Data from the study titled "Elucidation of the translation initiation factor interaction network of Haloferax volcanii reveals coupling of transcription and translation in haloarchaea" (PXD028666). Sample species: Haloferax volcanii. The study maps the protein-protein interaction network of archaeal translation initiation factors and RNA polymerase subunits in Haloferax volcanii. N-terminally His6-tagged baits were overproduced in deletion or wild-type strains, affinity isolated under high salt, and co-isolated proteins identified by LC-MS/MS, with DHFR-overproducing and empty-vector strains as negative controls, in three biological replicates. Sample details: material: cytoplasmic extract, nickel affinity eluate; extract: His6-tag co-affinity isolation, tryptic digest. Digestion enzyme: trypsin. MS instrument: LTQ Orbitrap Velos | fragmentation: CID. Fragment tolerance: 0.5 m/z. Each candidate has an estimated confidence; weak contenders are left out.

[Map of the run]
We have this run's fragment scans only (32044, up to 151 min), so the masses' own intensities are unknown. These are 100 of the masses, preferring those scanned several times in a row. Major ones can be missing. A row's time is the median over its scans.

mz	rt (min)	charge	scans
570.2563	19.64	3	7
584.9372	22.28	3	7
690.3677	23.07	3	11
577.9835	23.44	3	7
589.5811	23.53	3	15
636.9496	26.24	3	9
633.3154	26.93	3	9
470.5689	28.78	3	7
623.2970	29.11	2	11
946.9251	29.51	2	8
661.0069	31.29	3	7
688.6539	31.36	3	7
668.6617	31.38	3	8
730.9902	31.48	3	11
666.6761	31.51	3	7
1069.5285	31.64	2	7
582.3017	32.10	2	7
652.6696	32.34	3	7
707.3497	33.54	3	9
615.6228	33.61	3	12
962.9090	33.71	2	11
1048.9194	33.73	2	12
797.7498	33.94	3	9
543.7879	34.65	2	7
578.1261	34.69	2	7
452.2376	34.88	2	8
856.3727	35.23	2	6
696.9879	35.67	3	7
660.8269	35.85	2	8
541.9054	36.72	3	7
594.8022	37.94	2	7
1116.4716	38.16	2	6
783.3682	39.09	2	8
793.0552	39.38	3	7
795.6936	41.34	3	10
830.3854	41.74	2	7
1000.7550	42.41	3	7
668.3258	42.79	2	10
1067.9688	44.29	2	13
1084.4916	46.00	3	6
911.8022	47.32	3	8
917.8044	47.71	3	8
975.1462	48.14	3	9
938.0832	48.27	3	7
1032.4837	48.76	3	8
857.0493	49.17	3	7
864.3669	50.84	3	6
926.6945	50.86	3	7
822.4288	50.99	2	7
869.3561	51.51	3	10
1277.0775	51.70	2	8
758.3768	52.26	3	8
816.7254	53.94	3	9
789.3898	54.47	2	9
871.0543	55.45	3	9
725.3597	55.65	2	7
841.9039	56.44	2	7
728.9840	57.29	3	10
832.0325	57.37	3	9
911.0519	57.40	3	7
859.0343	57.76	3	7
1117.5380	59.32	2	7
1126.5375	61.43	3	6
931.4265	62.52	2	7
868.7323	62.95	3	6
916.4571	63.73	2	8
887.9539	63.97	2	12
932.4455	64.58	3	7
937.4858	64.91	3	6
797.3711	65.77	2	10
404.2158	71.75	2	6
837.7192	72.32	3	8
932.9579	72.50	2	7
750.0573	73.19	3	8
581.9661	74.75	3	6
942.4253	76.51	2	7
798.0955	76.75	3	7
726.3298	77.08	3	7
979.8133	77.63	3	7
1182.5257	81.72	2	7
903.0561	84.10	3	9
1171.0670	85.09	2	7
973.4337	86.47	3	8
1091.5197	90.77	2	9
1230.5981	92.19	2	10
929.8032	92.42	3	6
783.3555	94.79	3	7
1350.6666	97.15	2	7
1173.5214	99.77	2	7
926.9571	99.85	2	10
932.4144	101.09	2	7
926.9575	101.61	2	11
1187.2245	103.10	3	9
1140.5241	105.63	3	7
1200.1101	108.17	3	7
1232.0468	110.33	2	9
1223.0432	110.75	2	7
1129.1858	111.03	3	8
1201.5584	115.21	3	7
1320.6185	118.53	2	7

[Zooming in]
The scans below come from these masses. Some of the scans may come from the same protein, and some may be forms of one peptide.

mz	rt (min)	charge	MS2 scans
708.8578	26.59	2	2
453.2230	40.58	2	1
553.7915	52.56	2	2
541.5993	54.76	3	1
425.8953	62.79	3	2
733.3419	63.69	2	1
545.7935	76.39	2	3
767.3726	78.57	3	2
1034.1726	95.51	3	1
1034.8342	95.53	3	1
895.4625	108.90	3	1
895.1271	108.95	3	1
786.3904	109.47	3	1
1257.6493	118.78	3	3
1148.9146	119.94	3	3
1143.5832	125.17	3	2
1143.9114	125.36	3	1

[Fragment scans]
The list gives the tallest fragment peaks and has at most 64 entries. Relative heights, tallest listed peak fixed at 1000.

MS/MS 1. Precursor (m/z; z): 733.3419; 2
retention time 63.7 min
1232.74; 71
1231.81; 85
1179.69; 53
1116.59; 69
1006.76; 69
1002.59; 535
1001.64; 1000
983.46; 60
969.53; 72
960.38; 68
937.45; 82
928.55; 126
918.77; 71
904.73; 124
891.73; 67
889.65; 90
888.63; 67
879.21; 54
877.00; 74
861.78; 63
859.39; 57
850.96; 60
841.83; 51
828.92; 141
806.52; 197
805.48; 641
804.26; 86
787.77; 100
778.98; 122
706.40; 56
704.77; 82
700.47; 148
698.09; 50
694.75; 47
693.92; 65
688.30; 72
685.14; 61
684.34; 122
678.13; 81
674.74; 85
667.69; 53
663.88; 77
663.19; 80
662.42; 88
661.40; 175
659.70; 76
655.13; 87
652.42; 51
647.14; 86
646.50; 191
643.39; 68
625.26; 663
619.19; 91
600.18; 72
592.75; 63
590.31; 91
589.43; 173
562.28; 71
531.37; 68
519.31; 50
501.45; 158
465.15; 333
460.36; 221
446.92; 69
Assignments:
460.36: y4
589.43: y5 +E
805.48: y7 +SE
1001.64: y9 +PV
501.45: y9²⁺
1116.59: y10 +D
1231.81: y11 +D
465.15: b4
562.28: b5 +P
661.40: b6 +V
700.47: y6-H2O
643.39: b6-H2O
859.39: b8-H2O
662.42: b6 M+1
806.52: y7 M+1
1002.59: y9 M+1
1232.74: y11 M+1
Top candidate: FSDDPVSEETLAR - 0.99
From: 5,6-dimethylbenzimidazole synthase (bluB, A0A8T5D1Z1)

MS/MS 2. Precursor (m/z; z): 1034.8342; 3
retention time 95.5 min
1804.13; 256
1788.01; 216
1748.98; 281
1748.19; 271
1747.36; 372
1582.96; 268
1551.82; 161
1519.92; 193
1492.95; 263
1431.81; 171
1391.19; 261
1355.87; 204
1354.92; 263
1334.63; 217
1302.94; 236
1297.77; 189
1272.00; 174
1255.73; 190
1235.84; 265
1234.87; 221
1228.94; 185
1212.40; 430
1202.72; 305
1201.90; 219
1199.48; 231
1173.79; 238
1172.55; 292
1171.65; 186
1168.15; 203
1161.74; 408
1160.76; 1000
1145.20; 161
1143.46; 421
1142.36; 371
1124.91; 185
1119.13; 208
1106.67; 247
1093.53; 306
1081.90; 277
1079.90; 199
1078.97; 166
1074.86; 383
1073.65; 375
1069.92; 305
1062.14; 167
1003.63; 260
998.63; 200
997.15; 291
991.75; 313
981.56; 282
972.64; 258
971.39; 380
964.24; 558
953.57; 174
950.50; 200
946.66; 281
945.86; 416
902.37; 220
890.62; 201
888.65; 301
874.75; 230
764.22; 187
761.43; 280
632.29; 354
Assignments:
632.29: y5
761.43: y6 +E
945.86: y8 +AL
1073.65: y9 +Q
1160.76: y10 +S
1297.77: y11 +H
1354.92: y12 +G
1582.96: y14 +VE
964.24: y17²⁺ +ESE
1228.94: y22²⁺
1804.13: b17
971.39: b18²⁺ +H
1078.97: b20²⁺ +SQ
902.37: b8 or b17²⁺
946.66: y8 M+1
1161.74: y10 M+1
1355.87: y12 M+1
Top candidate: LSSLEDRTSALESEVEGHSQALETLNER with an M+2 precursor - 0.60; alternatively LSSLEDRTSALESEVEGHSQ[+0.9840]ALETLNER with an M+1 precursor - 0.30
From: HTH domain protein (HVO_C0081, D4H0G1)

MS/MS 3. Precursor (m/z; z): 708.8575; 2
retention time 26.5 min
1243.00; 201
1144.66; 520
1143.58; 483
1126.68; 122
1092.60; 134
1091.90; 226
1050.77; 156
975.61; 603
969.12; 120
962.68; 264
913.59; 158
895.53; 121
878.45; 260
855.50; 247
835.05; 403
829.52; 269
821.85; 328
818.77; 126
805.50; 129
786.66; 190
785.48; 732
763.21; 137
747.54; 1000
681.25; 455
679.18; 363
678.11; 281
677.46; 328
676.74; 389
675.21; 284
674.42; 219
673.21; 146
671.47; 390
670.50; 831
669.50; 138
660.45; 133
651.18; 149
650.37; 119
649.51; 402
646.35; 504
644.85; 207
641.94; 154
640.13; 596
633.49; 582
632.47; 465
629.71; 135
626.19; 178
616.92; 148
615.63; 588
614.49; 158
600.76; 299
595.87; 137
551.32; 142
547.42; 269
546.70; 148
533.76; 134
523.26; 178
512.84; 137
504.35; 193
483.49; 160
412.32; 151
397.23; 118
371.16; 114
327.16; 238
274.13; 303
Assignments:
274.13: y2 +VR
504.35: y4 +TE
632.47: y5 +Q
747.54: y6 +D
975.61: y8 +LD
670.50: b6
785.48: b7 +D
913.59: b8 +Q
1143.58: b10 +TE
895.53: b8-H2O
1126.68: b10-NH3
671.47: b6 M+1
786.66: b7 M+1
Top candidate: VARDLDDQTEVR - 0.99
From: HTH domain protein (HVO_C0081, D4H0G1)

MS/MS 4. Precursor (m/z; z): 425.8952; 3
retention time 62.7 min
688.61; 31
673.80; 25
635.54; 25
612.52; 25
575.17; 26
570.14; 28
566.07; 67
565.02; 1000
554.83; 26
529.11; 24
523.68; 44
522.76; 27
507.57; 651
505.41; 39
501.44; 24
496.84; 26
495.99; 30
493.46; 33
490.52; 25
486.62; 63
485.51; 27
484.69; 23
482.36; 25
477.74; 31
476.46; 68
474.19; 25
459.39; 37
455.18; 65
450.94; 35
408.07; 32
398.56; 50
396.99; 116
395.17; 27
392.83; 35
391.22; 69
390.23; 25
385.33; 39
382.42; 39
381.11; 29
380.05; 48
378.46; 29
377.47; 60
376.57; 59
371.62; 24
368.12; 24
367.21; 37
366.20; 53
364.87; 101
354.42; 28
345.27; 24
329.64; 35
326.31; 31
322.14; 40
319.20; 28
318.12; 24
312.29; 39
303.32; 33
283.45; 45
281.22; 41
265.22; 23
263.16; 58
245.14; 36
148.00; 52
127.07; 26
Assignments:
263.16: y2 +DE
396.99: y6²⁺
565.02: b9²⁺
507.57: b8²⁺ or y4
Top candidate: TIRLREMIDE - 0.60
From: HTH domain protein (HVO_C0081, D4H0G1), if the peptide is right

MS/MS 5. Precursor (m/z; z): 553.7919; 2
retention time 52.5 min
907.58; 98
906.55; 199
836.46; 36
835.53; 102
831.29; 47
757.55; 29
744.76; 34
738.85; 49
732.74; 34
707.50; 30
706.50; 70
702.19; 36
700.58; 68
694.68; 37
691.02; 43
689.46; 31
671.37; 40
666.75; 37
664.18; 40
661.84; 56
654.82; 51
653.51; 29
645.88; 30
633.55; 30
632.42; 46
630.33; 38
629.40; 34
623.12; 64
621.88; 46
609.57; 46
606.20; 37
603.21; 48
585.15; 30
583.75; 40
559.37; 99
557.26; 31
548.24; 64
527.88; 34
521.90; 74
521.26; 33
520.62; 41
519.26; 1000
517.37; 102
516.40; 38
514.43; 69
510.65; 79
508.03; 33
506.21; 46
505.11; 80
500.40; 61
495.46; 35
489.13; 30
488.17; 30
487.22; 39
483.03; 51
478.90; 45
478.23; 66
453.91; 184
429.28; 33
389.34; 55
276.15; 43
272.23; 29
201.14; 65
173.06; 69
Assignments:
276.15: y2 +EK
389.34: y3 +I
559.37: y5 +GL
706.50: y6 +M[+15.9949]
835.53: y7 +E
906.55: y8 +A
453.91: y8²⁺
201.14: b2 +SL
272.23: b3 +A
548.24: b5 +EM[+15.9949]
689.46: y6-NH3
707.50: y6 M+1
836.46: y7 M+1
907.58: y8 M+1
Top candidate: SLAEM[+15.9949]GLIEK - 0.99
From: HTH domain protein (HVO_C0081, D4H0G1)

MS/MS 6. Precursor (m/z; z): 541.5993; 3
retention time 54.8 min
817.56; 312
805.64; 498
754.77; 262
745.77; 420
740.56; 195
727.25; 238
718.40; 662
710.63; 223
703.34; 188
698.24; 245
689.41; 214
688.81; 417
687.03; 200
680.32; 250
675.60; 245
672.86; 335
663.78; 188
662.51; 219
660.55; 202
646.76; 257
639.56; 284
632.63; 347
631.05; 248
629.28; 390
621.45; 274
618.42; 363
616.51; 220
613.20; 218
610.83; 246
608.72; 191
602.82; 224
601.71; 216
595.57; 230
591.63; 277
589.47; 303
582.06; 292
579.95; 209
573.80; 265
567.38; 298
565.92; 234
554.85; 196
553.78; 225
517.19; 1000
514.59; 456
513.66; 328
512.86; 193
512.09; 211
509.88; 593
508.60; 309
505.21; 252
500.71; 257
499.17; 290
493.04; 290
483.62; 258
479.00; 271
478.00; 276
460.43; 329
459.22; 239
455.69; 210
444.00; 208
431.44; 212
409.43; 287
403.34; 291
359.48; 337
Assignments:
359.48: y3 +LAR
460.43: y4 +T
589.47: y5 +E
805.64: y7 +SE
403.34: y7²⁺
616.51: y11²⁺
621.45: b5
817.56: b7 +PV
409.43: b7²⁺
517.19: b9²⁺ +SE
582.06: b10²⁺ +E
632.63: b11²⁺ +T
688.81: b12²⁺ +L
718.40: y6 or b6
Top candidate: RFSDDPVSEETLAR with an M+1 precursor - 0.98
From: 5,6-dimethylbenzimidazole synthase (bluB, A0A8T5D1Z1)

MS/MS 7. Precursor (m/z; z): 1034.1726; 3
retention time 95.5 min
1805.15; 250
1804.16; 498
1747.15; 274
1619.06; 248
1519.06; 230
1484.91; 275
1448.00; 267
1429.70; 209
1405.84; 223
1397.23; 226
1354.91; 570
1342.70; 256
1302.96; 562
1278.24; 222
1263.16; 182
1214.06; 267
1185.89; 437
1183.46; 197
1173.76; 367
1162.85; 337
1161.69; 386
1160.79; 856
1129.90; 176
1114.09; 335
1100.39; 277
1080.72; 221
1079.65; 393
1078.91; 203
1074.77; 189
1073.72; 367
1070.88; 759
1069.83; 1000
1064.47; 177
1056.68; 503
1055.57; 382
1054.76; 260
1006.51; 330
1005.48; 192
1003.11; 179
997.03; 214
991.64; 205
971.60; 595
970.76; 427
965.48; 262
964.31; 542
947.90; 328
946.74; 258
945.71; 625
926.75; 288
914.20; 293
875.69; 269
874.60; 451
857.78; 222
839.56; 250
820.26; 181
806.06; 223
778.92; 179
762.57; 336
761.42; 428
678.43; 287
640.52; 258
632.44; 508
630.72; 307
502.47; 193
Assignments:
632.44: y5
761.42: y6 +E
874.60: y7 +L
945.71: y8 +A
1073.72: y9 +Q
1160.79: y10 +S
1354.91: y12 +GH
1056.68: y19²⁺
1100.39: y20²⁺ +S
1173.76: b11
1302.96: b12 +E
1519.06: b14 +SE
1747.15: b16 +VE
1804.16: b17 +G
1078.91: b20²⁺ +HSQ
1114.09: b21²⁺ +A
1069.83: b20-H2O²⁺
502.47: a5
875.69: y7 M+1
946.74: y8 M+1
1074.77: y9 M+1
1161.69: y10 M+1
1805.15: b17 M+1
Top candidate: LSSLEDRTSALESEVEGHSQALETLNER - 0.90
From: HTH domain protein (HVO_C0081, D4H0G1)

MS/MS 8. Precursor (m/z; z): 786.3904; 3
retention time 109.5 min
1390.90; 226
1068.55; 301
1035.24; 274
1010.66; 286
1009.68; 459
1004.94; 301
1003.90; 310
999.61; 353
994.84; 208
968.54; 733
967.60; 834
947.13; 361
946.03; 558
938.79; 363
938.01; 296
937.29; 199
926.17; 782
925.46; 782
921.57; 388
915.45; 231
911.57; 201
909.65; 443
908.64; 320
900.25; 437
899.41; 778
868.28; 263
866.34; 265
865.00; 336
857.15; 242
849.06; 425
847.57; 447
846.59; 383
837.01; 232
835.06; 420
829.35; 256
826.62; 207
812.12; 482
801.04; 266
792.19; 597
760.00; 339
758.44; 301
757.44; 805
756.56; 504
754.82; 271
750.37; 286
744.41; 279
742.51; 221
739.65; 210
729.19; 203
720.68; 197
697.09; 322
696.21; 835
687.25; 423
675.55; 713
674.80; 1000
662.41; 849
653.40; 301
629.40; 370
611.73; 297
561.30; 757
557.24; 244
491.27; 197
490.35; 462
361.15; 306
Assignments:
361.15: y3 +GER
490.35: y4 +E
561.30: y5 +A
662.41: y6 +T
846.59: y8 +AL
1009.68: y9 +Y
611.73: y11²⁺ +NV
1390.90: y13 +PA
696.21: y13²⁺
801.04: y15²⁺ +PI
865.00: y17²⁺ +GA
629.40: b6
757.44: b8 +GA
967.60: b10 +PI
756.56: b15²⁺
792.19: b16²⁺ +A
899.41: b18²⁺ +LT
491.27: y4 M+1
758.44: b8 M+1
1010.66: y9 M+1
Top candidate: VGEEDVGAPIPANVYALTAEGER - 0.90
From: HTH domain protein (HVO_C0081, D4H0G1)

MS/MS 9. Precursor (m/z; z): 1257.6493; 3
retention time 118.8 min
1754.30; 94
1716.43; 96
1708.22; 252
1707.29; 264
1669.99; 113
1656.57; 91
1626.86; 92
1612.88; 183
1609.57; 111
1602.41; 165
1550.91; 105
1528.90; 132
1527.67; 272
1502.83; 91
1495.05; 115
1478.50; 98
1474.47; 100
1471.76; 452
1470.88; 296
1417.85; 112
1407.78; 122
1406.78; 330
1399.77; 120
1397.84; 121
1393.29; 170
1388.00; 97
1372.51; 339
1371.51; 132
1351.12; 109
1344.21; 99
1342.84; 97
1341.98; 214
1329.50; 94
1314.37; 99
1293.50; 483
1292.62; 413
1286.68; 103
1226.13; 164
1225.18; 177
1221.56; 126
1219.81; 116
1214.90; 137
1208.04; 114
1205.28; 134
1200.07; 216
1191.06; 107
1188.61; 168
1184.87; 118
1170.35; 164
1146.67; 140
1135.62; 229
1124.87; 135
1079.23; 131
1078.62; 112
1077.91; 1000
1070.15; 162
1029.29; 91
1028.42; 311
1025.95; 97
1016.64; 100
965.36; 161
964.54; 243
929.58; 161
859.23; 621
Assignments:
1077.91: y21²⁺
1292.62: y25²⁺
1470.88: y28²⁺ +EKV
1527.67: y29²⁺ +I
1502.83: b14
1478.50: b29²⁺
859.23: b16²⁺ or y16²⁺
1028.42: y20²⁺ or b20²⁺
Top candidate: SLAEM[+15.9949]GLIEKVGEEDVGAPIPANVYALTAEGERVAR - 0.90
From: HTH domain protein (HVO_C0081, D4H0G1)

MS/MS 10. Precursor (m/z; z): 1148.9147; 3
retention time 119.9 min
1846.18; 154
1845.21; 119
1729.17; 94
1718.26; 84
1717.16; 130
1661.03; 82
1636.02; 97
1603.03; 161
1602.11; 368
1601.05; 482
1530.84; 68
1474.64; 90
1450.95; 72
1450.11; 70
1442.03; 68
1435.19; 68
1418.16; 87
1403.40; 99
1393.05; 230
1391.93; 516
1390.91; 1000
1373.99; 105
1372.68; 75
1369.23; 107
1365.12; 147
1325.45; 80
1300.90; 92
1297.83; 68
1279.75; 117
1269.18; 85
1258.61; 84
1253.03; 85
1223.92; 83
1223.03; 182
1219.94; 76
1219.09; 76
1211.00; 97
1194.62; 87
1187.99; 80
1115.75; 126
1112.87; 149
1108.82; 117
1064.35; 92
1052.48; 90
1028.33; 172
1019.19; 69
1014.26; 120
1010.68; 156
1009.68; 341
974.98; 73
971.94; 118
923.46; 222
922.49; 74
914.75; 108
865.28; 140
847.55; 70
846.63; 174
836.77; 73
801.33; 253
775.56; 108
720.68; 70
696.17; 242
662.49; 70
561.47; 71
Against scan 8, the neutral mass is about 1087.57 Da heavier. The peaks in common include scan 8's y5, y6, y8, y9, y13, y13²⁺, y15²⁺ and y17²⁺. Shifted by that mass: that scan's b6 to 1717.16 (b16 here), b8 to 1845.21 (b18 here).
Assignments:
561.47: y5
662.49: y6 +T
775.56: y7 +L
846.63: y8 +A
1009.68: y9 +Y
1108.82: y10 +V
1390.91: y13 +PAN
696.17: y13²⁺
1601.05: y15 +PI
801.33: y15²⁺
836.77: y16²⁺ +A
1729.17: y17 +G
865.28: y17²⁺
1187.99: b11
1373.99: b13 +GE
1717.16: b16 +EDV
1845.21: b18 +GA
971.94: b19²⁺ +P
1028.33: b20²⁺ +I
1219.09: b24²⁺
1636.02: b32²⁺
1019.19: b20-H2O²⁺
847.55: y8 M+1
1010.68: y9 M+1
1391.93: y13 M+1
1602.11: y15 M+1
1718.26: b16 M+1
1846.18: b18 M+1
Top candidate: SLAEM[+15.9949]GLIEKVGEEDVGAPIPANVYALTAEGER - 0.99
From: HTH domain protein (HVO_C0081, D4H0G1)

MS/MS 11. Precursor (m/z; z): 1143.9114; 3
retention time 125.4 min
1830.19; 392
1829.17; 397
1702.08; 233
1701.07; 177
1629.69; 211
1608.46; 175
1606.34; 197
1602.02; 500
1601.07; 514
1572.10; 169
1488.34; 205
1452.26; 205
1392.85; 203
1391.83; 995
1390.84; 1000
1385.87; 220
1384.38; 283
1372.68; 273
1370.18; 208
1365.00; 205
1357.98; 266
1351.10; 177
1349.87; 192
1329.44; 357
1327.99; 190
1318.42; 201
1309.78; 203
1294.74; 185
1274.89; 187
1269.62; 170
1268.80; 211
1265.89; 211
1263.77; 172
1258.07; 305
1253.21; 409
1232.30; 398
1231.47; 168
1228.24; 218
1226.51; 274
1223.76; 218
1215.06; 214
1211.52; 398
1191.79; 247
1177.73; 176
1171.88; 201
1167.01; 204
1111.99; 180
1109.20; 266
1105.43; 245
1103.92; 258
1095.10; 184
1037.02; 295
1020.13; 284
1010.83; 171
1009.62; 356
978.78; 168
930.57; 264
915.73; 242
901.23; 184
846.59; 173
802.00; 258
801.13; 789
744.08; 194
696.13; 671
Relative to scan 10, this peptide measures about 15.01 Da lighter. The peaks in common include that scan's y8 and y9. Moved by the same mass, divided by the ion's charge: scan 10's b24²⁺ to 1211.52.
Assignments:
846.59: y8
1009.62: y9 +Y
1223.76: y11 +N[+0.9840]V
1294.74: y12 +A
1391.83: y13 +P
1829.17: y18
1365.00: y26²⁺
1171.88: b11
1357.98: b13 +GE
744.08: b14²⁺ +E
1701.07: b16 +DV
1020.13: b20²⁺
1211.52: b24²⁺
1602.02: y15 or b15
1392.85: y13 M+1
1830.19: y18 M+1
Top candidate: SLAEMGLIEKVGEEDVGAPIPAN[+0.9840]VYALTAEGER - 0.75
From: HTH domain protein (HVO_C0081, D4H0G1), if the peptide is right

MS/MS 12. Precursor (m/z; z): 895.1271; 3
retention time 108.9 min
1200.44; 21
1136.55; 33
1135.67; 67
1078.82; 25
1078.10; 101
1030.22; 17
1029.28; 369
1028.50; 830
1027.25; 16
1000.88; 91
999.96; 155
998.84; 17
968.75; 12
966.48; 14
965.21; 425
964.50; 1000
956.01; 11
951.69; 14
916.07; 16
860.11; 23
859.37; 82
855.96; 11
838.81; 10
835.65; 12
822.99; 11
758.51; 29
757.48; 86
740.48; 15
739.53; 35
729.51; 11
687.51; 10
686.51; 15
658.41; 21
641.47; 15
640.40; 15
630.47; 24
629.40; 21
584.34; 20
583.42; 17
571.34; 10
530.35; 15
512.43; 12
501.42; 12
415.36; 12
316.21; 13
Relative to scan 8, the neutral mass is about 326.21 Da heavier. Recurring here: that scan's b6 and b8. Moved by the same mass, divided by the ion's charge: scan 8's y13²⁺ to 859.37 (y16²⁺ here), y15²⁺ to 964.50 (y18²⁺ here), y17²⁺ to 1028.50 (y20²⁺ here).
Assignments:
630.47: y5
859.37: y16²⁺
964.50: y18²⁺ +PI
999.96: y19²⁺ +A
1028.50: y20²⁺ +G
629.40: b6
757.48: b8 +GA
1135.67: b12
739.53: b8-H2O
658.41: a7
740.48: b8-H2O M+1
758.51: b8 M+1
1136.55: b12 M+1
Top candidate: VGEEDVGAPIPANVYALTAEGERVAR - 0.90
From: HTH domain protein (HVO_C0081, D4H0G1)

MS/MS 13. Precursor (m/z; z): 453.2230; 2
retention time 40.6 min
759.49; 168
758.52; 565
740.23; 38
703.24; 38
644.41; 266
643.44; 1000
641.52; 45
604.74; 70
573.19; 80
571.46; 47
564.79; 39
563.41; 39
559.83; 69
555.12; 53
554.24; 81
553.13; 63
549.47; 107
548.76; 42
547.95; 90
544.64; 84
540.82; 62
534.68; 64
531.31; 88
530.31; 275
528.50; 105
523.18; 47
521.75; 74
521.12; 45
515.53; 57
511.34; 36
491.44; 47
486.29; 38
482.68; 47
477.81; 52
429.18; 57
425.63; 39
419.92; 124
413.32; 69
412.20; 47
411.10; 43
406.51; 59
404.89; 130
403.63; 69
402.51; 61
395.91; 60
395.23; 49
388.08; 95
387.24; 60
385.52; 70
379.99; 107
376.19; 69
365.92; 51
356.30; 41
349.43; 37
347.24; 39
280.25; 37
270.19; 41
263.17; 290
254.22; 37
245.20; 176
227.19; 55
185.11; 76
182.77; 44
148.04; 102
Assignments:
148.04: y1 +E
263.17: y2 +D
376.19: y3 +I
270.19: b2 +LR
530.31: b4 +EM
643.44: b5 +I
758.52: b6 +D
379.99: b6²⁺
531.31: b4 M+1
644.41: b5 M+1
759.49: b6 M+1
Top candidate: LREMIDE - 0.90
From: HTH domain protein (HVO_C0081, D4H0G1)

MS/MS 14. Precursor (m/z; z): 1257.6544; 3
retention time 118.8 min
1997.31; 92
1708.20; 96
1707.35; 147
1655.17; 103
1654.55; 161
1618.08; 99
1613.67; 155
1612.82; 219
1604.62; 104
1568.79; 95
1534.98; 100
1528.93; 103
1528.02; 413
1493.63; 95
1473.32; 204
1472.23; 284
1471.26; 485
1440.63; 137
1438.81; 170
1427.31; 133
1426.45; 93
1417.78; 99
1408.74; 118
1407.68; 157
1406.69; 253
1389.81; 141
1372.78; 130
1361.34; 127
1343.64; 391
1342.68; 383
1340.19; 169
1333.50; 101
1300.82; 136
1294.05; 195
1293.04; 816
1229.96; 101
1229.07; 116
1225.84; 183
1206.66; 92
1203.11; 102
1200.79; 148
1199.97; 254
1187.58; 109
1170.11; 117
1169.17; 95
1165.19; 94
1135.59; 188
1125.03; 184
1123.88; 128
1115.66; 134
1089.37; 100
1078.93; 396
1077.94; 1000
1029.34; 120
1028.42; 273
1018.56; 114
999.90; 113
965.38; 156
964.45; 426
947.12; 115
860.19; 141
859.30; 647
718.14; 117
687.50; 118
Against scan 10, this peptide measures about 326.22 Da heavier. The peaks in common include scan 10's b11. Moved by the same mass, divided by the ion's charge: that scan's y15²⁺ to 964.45 (y18²⁺ here), y16²⁺ to 999.90 (y19²⁺ here).
Assignments:
964.45: y18²⁺
999.90: y19²⁺ +A
1077.94: y21²⁺ +VG
1135.59: y22²⁺ +D
1293.04: y25²⁺ +GEE
1342.68: y26²⁺ +V
1406.69: y27²⁺ +K
1612.82: y31²⁺
1187.58: b11
1169.17: b23²⁺
1417.78: y13-NH3
687.50: y6 or b13²⁺
718.14: y13²⁺ or b7
859.30: b16²⁺ or y16²⁺
1028.42: y20²⁺ or b20²⁺
1199.97: y23²⁺ or b35³⁺
Top candidate: SLAEM[+15.9949]GLIEKVGEEDVGAPIPANVYALTAEGERVAR - 0.90
From: HTH domain protein (HVO_C0081, D4H0G1)

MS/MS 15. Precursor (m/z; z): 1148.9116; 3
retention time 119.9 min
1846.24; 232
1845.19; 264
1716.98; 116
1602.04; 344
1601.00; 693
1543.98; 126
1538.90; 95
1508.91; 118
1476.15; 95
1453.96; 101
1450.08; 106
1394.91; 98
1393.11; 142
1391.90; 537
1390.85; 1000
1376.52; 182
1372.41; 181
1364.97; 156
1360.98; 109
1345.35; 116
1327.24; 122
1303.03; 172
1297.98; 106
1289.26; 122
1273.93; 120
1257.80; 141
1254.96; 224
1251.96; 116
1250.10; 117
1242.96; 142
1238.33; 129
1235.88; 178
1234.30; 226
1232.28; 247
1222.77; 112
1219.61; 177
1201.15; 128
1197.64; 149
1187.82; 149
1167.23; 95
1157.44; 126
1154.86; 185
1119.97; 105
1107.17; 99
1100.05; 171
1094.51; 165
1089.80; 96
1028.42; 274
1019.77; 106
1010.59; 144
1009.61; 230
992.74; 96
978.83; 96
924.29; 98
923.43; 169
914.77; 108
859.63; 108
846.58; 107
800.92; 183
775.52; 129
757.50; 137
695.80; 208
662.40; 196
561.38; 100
Same precursor as scan 10 and at about the same time. The peaks in common include that scan's b16, y5, y6, y7, y8, y9, y13 and y15.
Assignments:
561.38: y5
662.40: y6 +T
775.52: y7 +L
846.58: y8 +A
1009.61: y9 +Y
1222.77: y11 +NV
1390.85: y13 +PA
1601.00: y15 +PI
914.77: y18²⁺ +VGA
1187.82: b11
1716.98: b16
923.43: b18²⁺ +GA
757.50: y7-H2O
1234.30: y24-H2O²⁺
1010.59: y9 M+1
1391.90: y13 M+1
1602.04: y15 M+1
Top candidate: SLAEM[+15.9949]GLIEKVGEEDVGAPIPANVYALTAEGER - 0.90
From: HTH domain protein (HVO_C0081, D4H0G1)

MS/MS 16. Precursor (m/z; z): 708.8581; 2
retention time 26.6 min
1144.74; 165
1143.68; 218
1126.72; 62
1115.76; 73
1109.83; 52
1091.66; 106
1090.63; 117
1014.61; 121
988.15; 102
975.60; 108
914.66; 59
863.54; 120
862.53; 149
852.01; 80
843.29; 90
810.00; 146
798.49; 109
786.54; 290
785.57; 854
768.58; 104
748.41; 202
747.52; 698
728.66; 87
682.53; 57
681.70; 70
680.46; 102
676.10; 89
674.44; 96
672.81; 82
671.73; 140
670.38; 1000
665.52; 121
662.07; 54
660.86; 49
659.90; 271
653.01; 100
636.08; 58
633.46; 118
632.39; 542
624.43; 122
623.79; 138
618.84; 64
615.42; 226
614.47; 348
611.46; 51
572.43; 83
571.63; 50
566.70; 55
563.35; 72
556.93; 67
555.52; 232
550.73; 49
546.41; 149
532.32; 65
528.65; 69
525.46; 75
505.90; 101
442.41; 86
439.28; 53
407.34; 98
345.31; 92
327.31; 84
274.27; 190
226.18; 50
The same precursor as scan 3 and at about the same time. Shared peaks include that scan's b6, b7, b10, y2, y5, y6 and y8.
Assignments:
274.27: y2 +VR
632.39: y5 +QTE
747.52: y6 +D
862.53: y7 +D
975.60: y8 +L
1090.63: y9 +D
327.31: b3 +VAR
442.41: b4 +D
555.52: b5 +L
670.38: b6 +D
785.57: b7 +D
1014.61: b9 +QT
1143.68: b10 +E
572.43: b10²⁺
614.47: y5-H2O
1126.72: b10-NH3
633.46: y5 M+1
748.41: y6 M+1
786.54: b7 M+1
1144.74: b10 M+1
Top candidate: VARDLDDQTEVR - 0.99
From: HTH domain protein (HVO_C0081, D4H0G1)

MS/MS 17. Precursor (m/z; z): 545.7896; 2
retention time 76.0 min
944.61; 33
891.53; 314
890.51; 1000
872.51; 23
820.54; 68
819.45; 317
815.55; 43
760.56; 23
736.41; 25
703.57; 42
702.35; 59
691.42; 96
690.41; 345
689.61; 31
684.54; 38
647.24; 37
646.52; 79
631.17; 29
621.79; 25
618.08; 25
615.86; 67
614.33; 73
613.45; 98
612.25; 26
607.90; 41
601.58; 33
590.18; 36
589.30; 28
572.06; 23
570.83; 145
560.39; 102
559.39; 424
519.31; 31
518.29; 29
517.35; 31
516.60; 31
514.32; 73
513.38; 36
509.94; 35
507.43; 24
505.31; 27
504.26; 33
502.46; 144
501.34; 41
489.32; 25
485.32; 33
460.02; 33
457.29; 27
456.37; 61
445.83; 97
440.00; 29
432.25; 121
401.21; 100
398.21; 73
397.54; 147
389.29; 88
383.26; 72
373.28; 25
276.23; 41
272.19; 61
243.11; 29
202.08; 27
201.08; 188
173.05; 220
Relative to scan 5, this peptide measures about 16.00 Da lighter. The peaks in common include that scan's b2, b3, y2, y3 and y5. Moved by the same mass, divided by the ion's charge: that scan's y6 to 690.41, y7 to 819.45, y8 to 890.51, y8²⁺ to 445.83.
Assignments:
276.23: y2 +EK
389.29: y3 +I
559.39: y5 +GL
690.41: y6 +M
819.45: y7 +E
890.51: y8 +A
445.83: y8²⁺
201.08: b2 +SL
272.19: b3 +A
401.21: b4 +E
589.30: b6 +MG
702.35: b7 +L
815.55: b8 +I
944.61: b9 +E
485.32: y4-NH3
872.51: y8-H2O
383.26: b4-H2O
514.32: b5-H2O
173.05: a2
373.28: a4
504.26: a5
502.46: y4 or y9²⁺
560.39: y5 M+1
691.42: y6 M+1
820.54: y7 M+1
891.53: y8 M+1
Top candidate: SLAEMGLIEK - 0.90
From: HTH domain protein (HVO_C0081, D4H0G1)

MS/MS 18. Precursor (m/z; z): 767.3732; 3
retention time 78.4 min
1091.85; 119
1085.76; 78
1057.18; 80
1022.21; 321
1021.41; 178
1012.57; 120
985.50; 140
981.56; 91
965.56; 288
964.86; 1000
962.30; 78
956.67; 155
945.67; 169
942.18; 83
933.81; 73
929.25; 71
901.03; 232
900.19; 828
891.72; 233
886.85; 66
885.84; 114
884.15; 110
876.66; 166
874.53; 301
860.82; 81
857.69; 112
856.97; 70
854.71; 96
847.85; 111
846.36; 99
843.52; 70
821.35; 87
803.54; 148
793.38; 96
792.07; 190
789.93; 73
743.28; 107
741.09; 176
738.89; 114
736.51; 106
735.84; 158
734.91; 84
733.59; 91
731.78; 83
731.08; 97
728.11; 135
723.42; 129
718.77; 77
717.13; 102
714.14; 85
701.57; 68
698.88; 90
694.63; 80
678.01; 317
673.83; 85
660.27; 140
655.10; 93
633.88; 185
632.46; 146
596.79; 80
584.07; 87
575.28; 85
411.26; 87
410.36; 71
Compared with scan 7, the neutral mass is about 800.40 Da lighter. Recurring here: that scan's y5, y7 and y8. Moved by the same mass, divided by the ion's charge: that scan's b21²⁺ to 714.14 (b14²⁺ here).
Assignments:
632.46: y5
874.53: y7 +LE
945.67: y8 +A
678.01: y12²⁺
792.07: y14²⁺ +VE
900.19: y16²⁺ +SE
964.86: y17²⁺ +E
1021.41: y18²⁺ +L
714.14: b14²⁺
885.84: b17²⁺ +LET
942.18: b18²⁺ +L
Top candidate: TSALESEVEGHSQALETLNER - 0.90
From: HTH domain protein (HVO_C0081, D4H0G1)

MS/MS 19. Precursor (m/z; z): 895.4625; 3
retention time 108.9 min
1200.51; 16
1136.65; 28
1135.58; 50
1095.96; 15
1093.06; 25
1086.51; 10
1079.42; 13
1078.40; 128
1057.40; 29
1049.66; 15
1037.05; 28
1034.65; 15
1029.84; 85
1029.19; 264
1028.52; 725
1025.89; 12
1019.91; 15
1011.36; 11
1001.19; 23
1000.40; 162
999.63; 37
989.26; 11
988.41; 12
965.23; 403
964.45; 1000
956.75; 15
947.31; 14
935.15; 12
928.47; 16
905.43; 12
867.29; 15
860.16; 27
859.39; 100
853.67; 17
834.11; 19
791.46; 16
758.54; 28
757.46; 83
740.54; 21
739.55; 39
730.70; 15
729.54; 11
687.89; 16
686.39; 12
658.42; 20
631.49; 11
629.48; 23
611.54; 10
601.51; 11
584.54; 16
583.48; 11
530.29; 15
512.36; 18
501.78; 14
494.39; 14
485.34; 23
Compared with scan 12, the neutral mass is about 1.01 Da heavier. The peaks in common include that scan's b6, b8, b12, y16²⁺, y18²⁺ and y19²⁺.
Assignments:
859.39: y16²⁺
964.45: y18²⁺ +PI
1000.40: y19²⁺ +A
1078.40: y21²⁺ +VG
629.48: b6
757.46: b8 +GA
1135.58: b12
999.63: b20²⁺
739.55: b8-H2O
658.42: a7
740.54: b8-H2O M+1
758.54: b8 M+1
1136.65: b12 M+1
Top candidate: VGEEDVGAPIPAN[+0.9840]VYALTAEGERVAR - 0.75; alternatively VGEEDVGAPIPANVYALTAEGERVAR with an M+1 precursor - 0.15
From: HTH domain protein (HVO_C0081, D4H0G1)

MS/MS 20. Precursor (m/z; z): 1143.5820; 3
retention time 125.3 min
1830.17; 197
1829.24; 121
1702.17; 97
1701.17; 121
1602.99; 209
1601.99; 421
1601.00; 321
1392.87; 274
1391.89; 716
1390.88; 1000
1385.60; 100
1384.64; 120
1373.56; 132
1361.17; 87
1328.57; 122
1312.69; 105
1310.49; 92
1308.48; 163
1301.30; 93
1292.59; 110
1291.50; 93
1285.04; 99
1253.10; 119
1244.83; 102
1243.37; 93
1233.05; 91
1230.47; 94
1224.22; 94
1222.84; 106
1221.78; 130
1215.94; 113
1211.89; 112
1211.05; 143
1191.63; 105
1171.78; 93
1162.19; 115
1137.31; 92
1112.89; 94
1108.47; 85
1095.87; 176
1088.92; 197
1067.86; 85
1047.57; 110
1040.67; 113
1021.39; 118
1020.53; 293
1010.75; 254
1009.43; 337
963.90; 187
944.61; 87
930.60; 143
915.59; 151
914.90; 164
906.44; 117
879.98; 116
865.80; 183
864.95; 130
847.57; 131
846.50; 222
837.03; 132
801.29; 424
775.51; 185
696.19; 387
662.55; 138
Compared with scan 15, this peptide measures about 15.99 Da lighter. The peaks in common include scan 15's y6, y7, y8, y9, y13 and y15. Moved by the same mass: scan 15's b11 to 1171.78, b16 to 1701.17.
Assignments:
662.55: y6
775.51: y7 +L
846.50: y8 +A
1009.43: y9 +Y
1390.88: y13
696.19: y13²⁺
1601.00: y15 +PI
864.95: y17²⁺ +GA
1243.37: y24²⁺
944.61: b9
1171.78: b11 +KV
1601.99: b15
1701.17: b16 +V
1829.24: b18 +GA
1211.05: b24²⁺
1292.59: b25²⁺ +Y
1384.64: b27²⁺ +AL
801.29: y15²⁺ or b15²⁺
914.90: y18²⁺ or b18²⁺
847.57: y8 M+1
1391.89: y13 M+1
1602.99: b15 M+1
1702.17: b16 M+1
Top candidate: SLAEMGLIEKVGEEDVGAPIPANVYALTAEGER - 0.90
From: HTH domain protein (HVO_C0081, D4H0G1)

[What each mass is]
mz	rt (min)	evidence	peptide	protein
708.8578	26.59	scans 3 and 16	VARDLDDQTEVR	HTH domain protein (D4H0G1)
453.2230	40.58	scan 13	LREMIDE	HTH domain protein (D4H0G1)
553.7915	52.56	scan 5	SLAEM[+15.9949]GLIEK	HTH domain protein (D4H0G1)
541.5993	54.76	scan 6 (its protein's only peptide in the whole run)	RFSDDPVSEETLAR with an M+1 precursor	bluB (rests on one peptide)
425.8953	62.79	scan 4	TIRLREMIDE (uncertain)	HTH domain protein (D4H0G1), if the peptide is right
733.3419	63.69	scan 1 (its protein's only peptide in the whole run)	FSDDPVSEETLAR	bluB (rests on one peptide)
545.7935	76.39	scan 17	SLAEMGLIEK	HTH domain protein (D4H0G1)
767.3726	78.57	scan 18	TSALESEVEGHSQALETLNER	HTH domain protein (D4H0G1)
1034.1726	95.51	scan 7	LSSLEDRTSALESEVEGHSQALETLNER	HTH domain protein (D4H0G1)
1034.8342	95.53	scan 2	LSSLEDRTSALESEVEGHSQALETLNER with an M+2 precursor (uncertain)	HTH domain protein (D4H0G1)
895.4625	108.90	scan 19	VGEEDVGAPIPAN[+0.9840]VYALTAEGERVAR (uncertain)	HTH domain protein (D4H0G1)
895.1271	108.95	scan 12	VGEEDVGAPIPANVYALTAEGERVAR	HTH domain protein (D4H0G1)
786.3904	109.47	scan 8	VGEEDVGAPIPANVYALTAEGER	HTH domain protein (D4H0G1)
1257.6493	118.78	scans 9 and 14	SLAEM[+15.9949]GLIEKVGEEDVGAPIPANVYALTAEGERVAR	HTH domain protein (D4H0G1)
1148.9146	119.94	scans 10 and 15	SLAEM[+15.9949]GLIEKVGEEDVGAPIPANVYALTAEGER	HTH domain protein (D4H0G1)
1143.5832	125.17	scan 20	SLAEMGLIEKVGEEDVGAPIPANVYALTAEGER	HTH domain protein (D4H0G1)
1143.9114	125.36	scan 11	SLAEMGLIEKVGEEDVGAPIPAN[+0.9840]VYALTAEGER (uncertain)	HTH domain protein (D4H0G1), if the peptide is right

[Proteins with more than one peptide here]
- Scans 1 and 6: 2 peptides of 5,6-dimethylbenzimidazole synthase (bluB, A0A8T5D1Z1). These scans cover residues 24-37 of its 218 residues.
- Scans 2, 3, 5, 7, 8, 9, 10, 12, 13, 14, 15, 16, 17, 18, 19 and 20: 9 peptides of HTH domain protein (HVO_C0081, D4H0G1). These scans cover residues 45-89, 147-174 and 178-184 of its 184 residues. Scans 4 and 11 may belong here too.